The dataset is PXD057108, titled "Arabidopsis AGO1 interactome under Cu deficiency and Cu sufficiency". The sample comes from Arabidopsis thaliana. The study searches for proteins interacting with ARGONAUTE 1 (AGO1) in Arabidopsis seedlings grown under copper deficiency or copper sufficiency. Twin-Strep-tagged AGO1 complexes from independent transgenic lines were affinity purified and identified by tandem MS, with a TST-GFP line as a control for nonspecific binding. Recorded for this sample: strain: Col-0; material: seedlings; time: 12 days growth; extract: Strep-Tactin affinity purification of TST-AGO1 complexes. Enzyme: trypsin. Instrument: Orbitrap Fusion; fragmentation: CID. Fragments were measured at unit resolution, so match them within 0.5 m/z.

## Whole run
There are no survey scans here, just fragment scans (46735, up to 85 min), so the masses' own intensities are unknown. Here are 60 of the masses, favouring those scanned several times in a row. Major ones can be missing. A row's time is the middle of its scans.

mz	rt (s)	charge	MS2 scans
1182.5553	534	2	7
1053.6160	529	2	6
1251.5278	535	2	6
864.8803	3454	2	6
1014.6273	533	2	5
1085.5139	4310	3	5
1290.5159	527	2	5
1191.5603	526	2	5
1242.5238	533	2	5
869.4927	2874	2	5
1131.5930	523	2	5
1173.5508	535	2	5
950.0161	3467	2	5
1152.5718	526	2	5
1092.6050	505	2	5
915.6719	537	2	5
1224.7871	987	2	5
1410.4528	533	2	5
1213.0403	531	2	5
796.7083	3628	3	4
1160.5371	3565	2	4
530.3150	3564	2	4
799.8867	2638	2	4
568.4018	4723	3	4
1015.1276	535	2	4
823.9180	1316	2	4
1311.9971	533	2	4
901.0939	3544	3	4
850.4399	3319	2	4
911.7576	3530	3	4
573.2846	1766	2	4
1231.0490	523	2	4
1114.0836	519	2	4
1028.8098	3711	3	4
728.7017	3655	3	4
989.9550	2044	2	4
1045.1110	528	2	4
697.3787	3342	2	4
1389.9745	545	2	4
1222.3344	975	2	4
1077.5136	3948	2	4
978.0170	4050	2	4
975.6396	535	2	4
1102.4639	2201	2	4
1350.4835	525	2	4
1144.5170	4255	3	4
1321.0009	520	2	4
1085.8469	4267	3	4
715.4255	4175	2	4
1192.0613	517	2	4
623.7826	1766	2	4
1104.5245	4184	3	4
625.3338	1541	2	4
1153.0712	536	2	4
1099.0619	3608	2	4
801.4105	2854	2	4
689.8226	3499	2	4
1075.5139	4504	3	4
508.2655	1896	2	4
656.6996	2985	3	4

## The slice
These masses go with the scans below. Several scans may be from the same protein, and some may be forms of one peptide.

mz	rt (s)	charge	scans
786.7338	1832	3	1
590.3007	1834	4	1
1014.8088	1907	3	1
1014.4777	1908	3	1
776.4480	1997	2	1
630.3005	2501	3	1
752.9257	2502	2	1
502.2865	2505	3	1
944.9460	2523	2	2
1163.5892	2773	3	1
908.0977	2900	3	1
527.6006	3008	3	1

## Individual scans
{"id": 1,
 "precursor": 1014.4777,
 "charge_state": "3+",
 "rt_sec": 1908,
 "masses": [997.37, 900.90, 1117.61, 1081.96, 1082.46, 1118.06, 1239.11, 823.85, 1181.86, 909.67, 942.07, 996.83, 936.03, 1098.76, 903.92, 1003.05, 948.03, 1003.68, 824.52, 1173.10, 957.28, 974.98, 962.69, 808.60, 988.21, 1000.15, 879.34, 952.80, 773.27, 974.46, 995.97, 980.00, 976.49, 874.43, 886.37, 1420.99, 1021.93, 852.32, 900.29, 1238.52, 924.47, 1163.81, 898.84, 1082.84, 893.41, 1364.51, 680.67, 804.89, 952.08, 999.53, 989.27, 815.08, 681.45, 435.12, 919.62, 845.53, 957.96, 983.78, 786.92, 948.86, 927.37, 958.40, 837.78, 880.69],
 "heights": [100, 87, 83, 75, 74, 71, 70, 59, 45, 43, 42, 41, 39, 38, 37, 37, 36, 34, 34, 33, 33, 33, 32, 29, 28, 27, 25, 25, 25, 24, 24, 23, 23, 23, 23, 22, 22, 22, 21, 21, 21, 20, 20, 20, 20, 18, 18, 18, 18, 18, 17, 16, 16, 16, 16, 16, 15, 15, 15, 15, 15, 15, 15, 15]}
ID: SLDSYNQASQTTVTGQAHDQQVQNGHAR [90%]
Source protein: Protein transport protein SEC16A homolog (MAG5, Q9FGK9)
Peak assignments:
y14++ 773.27
y15++ 823.85
y18++ 974.46
y20++ 1081.96
y21++ 1117.61
y22++ 1181.86
y23++ 1238.52
y24+++ 880.69
y26+++ 948.03
b8 879.34
b19++ 1003.05
y15-H2O++ 815.08
y8 or y25+++ 909.67

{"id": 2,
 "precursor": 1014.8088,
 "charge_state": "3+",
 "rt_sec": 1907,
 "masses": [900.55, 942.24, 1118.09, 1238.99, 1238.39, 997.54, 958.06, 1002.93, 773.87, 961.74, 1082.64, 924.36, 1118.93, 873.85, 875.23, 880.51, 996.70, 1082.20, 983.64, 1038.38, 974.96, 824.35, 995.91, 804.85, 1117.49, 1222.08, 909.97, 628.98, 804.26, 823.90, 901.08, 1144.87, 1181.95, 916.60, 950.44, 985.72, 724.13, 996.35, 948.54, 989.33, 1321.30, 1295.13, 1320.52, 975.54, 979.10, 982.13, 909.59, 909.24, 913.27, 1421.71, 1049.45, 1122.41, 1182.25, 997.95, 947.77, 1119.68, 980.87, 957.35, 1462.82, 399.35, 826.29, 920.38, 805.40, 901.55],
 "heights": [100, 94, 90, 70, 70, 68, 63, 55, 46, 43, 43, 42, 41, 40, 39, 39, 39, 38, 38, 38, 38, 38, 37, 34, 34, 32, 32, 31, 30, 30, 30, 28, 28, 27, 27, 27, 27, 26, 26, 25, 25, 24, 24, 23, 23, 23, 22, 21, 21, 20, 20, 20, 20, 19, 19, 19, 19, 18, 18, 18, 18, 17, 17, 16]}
ID: SLDSYNQASQTTVTGQAHDQQVQN[Deamidated]GHAR [25%]; or SLDSYNQASQTTVTGQAHDQ[Deamidated]QVQNGHAR [5%]; or anything else [70%]
The fragments leave the site open.
Source protein: Protein transport protein SEC16A homolog (MAG5, Q9FGK9), if the peptide is right
Peak assignments (best match):
y9 1038.38
y14++ 773.87
y15++ 824.35
y16++ 873.85
y17++ 924.36
y18++ 974.96
y20++ 1082.64
y21++ 1118.09
y22++ 1181.95
y23++ 1238.99
y24++ 1320.52
y25+++ 909.97
y26++ 1421.71
b19++ 1002.93
b9-H2O or y26+++ 948.54

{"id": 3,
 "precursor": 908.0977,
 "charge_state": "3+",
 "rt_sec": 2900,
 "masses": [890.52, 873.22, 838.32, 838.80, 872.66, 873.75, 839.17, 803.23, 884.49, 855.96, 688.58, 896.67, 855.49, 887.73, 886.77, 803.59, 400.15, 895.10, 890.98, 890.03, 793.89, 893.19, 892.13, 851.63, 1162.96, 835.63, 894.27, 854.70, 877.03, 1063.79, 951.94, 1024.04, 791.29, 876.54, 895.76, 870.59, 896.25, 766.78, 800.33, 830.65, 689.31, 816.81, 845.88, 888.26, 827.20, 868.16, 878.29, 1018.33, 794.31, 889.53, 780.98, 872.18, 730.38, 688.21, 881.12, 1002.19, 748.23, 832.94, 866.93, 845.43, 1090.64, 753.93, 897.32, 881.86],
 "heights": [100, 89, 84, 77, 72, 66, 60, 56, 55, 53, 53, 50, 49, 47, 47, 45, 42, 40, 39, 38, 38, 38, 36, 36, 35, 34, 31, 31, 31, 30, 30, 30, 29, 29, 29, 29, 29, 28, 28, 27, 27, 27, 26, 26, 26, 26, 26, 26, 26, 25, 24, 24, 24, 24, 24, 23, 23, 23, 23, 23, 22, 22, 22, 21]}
ID: SEVDDMALTETGKESNIVDGSGSPGVK [90%]
Source protein: Protein transport protein SEC16A homolog (MAG5, Q9FGK9)
Peak assignments:
y4 400.15
y8 688.58
y9 803.59
y17++ 816.81
y18++ 881.12
b7 748.23
b13++ 689.31
b14++ 753.93
b16++ 854.70
b19++ 1018.33
b7-H2O 730.38
b16-H2O++ 845.43

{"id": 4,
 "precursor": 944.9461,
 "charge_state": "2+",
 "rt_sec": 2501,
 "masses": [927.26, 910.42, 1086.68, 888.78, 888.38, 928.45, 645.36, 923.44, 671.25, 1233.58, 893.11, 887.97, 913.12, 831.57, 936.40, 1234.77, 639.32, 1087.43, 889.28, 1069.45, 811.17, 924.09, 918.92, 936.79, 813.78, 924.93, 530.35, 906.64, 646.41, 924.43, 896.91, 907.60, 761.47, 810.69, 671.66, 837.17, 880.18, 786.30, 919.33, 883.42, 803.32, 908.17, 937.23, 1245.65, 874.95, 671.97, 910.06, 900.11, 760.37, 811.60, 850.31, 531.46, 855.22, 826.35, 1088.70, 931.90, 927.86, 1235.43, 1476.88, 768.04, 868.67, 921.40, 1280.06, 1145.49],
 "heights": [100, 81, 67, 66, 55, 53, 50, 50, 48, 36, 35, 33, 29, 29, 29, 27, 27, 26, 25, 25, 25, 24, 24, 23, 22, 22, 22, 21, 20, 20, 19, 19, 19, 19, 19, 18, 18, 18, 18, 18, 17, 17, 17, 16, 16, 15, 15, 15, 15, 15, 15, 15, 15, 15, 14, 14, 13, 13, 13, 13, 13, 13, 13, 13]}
ID: LGNENQFYYDDNLKR [99%]
Source protein: Protein transport protein SEC16A homolog (MAG5, Q9FGK9)
Peak assignments:
y4 530.35
y5 645.36
y6 760.37
y7 923.44
y8 1086.68
y9 1233.58
y14++ 888.78
b7 803.32
y8-NH3 1069.45
b6-NH3 639.32
b7-NH3 786.30
y5 13C 646.41
y9 13C 1234.77

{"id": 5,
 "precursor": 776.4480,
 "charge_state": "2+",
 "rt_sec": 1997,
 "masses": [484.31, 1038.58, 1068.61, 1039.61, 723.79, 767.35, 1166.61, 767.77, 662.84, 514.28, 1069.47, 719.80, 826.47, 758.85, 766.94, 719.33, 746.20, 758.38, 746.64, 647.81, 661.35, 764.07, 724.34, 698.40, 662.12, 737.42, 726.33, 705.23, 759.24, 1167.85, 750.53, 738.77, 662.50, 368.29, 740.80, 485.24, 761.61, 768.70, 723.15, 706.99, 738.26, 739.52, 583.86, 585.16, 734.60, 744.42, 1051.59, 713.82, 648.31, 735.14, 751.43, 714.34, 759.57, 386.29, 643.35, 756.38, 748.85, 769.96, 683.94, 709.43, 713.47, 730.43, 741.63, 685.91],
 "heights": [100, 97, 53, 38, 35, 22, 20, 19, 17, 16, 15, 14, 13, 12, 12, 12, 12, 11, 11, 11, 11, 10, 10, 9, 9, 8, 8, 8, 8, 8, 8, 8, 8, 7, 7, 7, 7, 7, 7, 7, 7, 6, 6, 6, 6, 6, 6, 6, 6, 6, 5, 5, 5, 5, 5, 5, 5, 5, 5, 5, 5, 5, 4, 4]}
ID: GVTKKPDLNDPVLR [99%]
Source protein: Cytochrome b6-f complex subunit 4 (petD, P56774)
Peak assignments:
y4 484.31
y6 713.47
y7 826.47
y9 1038.58
y10 1166.61
y11++ 647.81
b4 386.29
b5 514.28
b7 726.33
b10 1068.61
b4-H2O 368.29
b7-NH3 709.43
b10-NH3 1051.59
y12++ or a7 698.40
parent-H2O++ 767.35
y4 13C 485.24
y9 13C 1039.61
b10 13C 1069.47

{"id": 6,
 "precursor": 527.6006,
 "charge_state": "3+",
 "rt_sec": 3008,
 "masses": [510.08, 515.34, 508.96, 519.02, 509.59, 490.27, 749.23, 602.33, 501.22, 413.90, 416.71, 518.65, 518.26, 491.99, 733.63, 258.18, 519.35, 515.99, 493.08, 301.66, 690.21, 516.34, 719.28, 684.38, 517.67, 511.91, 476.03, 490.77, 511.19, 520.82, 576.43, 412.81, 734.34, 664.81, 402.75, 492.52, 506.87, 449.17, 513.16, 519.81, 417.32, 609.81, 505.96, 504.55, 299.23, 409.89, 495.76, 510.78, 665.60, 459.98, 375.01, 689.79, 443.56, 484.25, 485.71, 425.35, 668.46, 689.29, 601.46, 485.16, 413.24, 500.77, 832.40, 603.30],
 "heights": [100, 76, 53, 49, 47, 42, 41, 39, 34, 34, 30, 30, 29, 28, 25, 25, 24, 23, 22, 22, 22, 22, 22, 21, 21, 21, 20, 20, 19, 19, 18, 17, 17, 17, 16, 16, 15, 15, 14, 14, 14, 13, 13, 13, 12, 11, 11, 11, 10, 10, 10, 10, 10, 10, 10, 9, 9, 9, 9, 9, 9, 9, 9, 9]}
ID: SFQNNQLFSPSVGR [90%]
Source protein: Protein transport protein SEC16A homolog (MAG5, Q9FGK9)
Peak assignments:
y5 515.34
y6 602.33
y7 749.23
y9++ 495.76
y11++ 609.81
b6 719.28
b7 832.40
b7++ 416.71
b8++ 490.27
y6 13C 603.30

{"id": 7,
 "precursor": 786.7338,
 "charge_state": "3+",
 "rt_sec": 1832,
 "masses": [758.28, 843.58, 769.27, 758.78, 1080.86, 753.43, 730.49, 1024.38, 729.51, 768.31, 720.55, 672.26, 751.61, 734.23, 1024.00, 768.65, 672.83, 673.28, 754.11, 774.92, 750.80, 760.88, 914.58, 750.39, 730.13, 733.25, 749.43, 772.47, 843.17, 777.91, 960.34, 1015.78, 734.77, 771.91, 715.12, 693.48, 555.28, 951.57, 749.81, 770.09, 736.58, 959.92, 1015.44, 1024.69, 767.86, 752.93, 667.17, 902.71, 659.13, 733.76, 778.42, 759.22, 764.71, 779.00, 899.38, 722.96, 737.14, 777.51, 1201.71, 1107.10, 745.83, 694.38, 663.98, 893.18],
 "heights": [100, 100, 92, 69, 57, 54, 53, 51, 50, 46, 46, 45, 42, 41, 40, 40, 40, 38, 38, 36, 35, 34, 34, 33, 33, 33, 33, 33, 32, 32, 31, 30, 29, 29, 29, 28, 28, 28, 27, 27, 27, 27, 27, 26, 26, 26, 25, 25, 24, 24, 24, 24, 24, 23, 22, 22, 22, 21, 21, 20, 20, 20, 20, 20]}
ID: TPIQDQTDSSKDKAPDGVTQVK [90%]
Source protein: Protein transport protein SEC16A homolog (MAG5, Q9FGK9)
Peak assignments:
y8 843.58
y9 914.58
y14++ 730.49
y17++ 902.71
y18++ 960.34
y19++ 1024.38
y20++ 1080.86
b5 555.28
b8 899.38
b11 1201.71
b12++ 659.13
b13++ 722.96
b14++ 758.28
b17++ 893.18

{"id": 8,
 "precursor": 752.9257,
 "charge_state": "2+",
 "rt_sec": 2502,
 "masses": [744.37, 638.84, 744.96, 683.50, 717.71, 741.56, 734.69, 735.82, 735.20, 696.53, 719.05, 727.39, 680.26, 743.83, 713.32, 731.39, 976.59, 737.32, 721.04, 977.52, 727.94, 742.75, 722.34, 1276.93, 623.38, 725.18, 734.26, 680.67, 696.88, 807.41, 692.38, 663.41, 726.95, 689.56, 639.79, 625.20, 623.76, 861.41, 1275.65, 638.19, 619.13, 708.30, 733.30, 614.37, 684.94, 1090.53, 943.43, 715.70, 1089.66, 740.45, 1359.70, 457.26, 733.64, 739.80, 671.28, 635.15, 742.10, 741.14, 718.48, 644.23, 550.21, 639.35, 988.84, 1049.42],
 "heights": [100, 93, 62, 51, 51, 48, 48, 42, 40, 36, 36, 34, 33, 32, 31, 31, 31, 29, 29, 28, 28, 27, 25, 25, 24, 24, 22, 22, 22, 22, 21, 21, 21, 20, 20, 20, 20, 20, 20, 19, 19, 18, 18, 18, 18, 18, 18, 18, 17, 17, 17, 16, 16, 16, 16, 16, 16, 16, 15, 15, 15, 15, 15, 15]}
ID: TKADIDKMATGLIK [99%]
Source protein: Elongation factor G, chloroplastic (CPEFG, Q9SI75)
Peak assignments:
y7 733.30
y8 861.41
y9 976.59
y10 1089.66
y12 1275.65
y12++ 638.84
b6 644.23
parent-H2O++ 743.83

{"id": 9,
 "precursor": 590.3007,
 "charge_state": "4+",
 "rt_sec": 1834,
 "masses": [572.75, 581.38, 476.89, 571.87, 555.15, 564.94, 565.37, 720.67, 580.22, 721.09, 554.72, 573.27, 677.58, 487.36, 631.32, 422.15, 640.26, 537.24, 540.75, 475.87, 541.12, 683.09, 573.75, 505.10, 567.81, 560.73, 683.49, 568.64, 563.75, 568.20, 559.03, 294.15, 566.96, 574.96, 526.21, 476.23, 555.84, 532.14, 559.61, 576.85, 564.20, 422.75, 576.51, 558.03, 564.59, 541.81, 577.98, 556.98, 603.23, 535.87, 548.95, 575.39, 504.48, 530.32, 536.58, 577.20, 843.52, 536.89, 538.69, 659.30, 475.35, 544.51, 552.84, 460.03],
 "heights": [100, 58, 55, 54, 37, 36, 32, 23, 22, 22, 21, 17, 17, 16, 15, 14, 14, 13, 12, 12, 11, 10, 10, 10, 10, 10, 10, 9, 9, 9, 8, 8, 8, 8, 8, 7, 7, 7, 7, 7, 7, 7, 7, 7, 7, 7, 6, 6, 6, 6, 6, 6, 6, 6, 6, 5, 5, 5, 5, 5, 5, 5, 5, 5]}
ID: TPIQDQTDSSKDKAPDGVTQVK [99%]
Source protein: Protein transport protein SEC16A homolog (MAG5, Q9FGK9)
Peak assignments:
y6 631.32
y14+++ 487.36
b5 555.15
b4-H2O or y8++ 422.15
b5-H2O or b10++ 537.24
b6 or y19+++ 683.09

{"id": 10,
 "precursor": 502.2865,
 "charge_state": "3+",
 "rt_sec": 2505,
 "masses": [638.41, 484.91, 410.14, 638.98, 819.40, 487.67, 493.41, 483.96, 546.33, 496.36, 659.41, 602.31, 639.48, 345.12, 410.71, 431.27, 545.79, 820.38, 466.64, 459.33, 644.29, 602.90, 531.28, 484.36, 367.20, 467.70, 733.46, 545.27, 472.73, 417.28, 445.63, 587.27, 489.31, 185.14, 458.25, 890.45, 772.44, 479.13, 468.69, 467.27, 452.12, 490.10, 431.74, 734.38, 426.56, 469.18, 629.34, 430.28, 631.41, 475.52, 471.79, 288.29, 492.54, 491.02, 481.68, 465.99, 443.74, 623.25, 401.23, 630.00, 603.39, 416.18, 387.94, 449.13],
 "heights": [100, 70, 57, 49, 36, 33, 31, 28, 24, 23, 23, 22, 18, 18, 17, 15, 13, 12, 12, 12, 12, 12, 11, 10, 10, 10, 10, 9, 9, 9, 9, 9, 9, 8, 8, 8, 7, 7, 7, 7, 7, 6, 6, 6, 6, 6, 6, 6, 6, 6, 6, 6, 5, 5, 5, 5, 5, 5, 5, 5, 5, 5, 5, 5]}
The same neutral mass as scan 8, in a different charge state and at about the same time. The peaks in common include scan 8's b6, y7 and y12++.
ID: TKADIDKMATGLIK [99%]
Source protein: Elongation factor G, chloroplastic (CPEFG, Q9SI75)
Peak assignments:
y4 430.28
y5 531.28
y6 602.31
y7 733.46
y7++ 367.20
y8++ 431.27
y10++ 545.79
y11++ 602.90
y12++ 638.41
b4 416.18
b6 644.29
b7 772.44
b8++ 452.12
b9++ 487.67
b12++ 623.25
parent-H2O+++ 496.36
y7 13C 734.38

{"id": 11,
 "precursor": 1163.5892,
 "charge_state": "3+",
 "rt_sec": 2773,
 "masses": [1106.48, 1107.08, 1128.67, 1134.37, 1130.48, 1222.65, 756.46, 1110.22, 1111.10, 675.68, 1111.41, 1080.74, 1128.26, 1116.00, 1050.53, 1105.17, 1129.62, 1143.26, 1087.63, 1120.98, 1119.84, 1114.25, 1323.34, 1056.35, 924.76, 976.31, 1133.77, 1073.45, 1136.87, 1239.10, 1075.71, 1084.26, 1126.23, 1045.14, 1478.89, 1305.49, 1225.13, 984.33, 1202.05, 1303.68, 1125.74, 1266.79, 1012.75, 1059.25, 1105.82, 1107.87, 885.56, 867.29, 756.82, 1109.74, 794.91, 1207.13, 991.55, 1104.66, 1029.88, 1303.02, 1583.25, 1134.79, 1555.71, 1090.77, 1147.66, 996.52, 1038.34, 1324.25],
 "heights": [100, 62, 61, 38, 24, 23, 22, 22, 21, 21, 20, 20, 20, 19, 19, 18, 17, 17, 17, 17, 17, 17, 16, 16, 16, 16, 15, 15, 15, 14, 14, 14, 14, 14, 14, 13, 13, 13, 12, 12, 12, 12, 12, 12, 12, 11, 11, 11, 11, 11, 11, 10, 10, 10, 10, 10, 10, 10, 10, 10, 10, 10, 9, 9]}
ID: LLNQQNNVMNIQQQQSQQQPLQQPQQQQK at M+1 [40%]; or LLNQQNN[Deamidated]VMNIQQQQSQQQPLQQPQQQQK [5%]; or LLNQQN[Deamidated]NVMNIQQQQSQQQPLQQPQQQQK [5%]; or LLN[Deamidated]QQNNVMNIQQQQSQQQPLQQPQQQQK [5%]; or anything else [45%]
Either deamidation, or the instrument picked a heavier isotope.
Source protein: Mediator of RNA polymerase II transcription subunit 15a (MED15A, F4I171), if the peptide is right
Peak assignments (best match):
y6 756.46
y8 1012.75
y9 1125.74
y10 1222.65
y12 1478.89
b19++ 1133.77
b22++ 1303.02

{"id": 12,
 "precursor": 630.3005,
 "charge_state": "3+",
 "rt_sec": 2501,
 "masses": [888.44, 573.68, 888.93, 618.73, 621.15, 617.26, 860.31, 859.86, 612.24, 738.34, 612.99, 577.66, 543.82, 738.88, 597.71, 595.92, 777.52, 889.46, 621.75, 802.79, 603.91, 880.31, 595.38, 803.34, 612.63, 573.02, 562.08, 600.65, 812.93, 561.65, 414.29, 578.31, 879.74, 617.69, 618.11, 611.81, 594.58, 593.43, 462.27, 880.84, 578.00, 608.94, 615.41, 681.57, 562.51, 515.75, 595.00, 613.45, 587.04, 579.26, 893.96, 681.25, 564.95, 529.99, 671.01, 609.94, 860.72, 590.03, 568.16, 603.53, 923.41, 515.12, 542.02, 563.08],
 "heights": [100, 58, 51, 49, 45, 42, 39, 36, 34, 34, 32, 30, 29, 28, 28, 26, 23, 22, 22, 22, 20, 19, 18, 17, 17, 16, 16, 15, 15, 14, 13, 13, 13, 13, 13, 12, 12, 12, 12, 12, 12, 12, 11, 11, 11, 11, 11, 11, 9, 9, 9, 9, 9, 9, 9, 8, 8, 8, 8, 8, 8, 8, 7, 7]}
The same neutral mass as scan 4, at another charge and at about the same time. Shared peaks include that scan's b7, y7 and y14++.
ID: LGNENQFYYDDNLKR [99%]
Source protein: Protein transport protein SEC16A homolog (MAG5, Q9FGK9)
Peak assignments:
y7 923.41
y7++ 462.27
y8++ 543.82
y9++ 617.26
y10++ 681.57
y11++ 738.34
y12++ 802.79
y13++ 860.31
y13+++ 573.68
y14++ 888.44
b4 414.29
b7 803.34

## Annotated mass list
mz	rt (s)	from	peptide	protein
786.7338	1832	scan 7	TPIQDQTDSSKDKAPDGVTQVK	MAG5
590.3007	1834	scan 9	TPIQDQTDSSKDKAPDGVTQVK	MAG5
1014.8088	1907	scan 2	SLDSYNQASQTTVTGQAHDQQVQN[Deamidated]GHAR (only a guess)	MAG5, if the peptide is right
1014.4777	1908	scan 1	SLDSYNQASQTTVTGQAHDQQVQNGHAR	MAG5
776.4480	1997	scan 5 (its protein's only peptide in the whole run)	GVTKKPDLNDPVLR	petD (rests on one peptide)
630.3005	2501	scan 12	LGNENQFYYDDNLKR	MAG5
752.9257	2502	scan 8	TKADIDKMATGLIK	CPEFG
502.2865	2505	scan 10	TKADIDKMATGLIK	CPEFG
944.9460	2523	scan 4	LGNENQFYYDDNLKR	MAG5
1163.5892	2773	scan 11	LLNQQNNVMNIQQQQSQQQPLQQPQQQQK at M+1 (only a guess)	MED15A, if the peptide is right
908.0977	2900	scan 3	SEVDDMALTETGKESNIVDGSGSPGVK	MAG5
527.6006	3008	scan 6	SFQNNQLFSPSVGR	MAG5

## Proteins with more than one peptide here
- Scans 1, 3, 4, 6, 7, 9 and 12: 5 peptides of Protein transport protein SEC16A homolog (MAG5, Q9FGK9). These scans cover residues 118-144, 339-366, 501-514, 1037-1058 and 1094-1108 of its 1350 residues. Scan 2 may belong here too.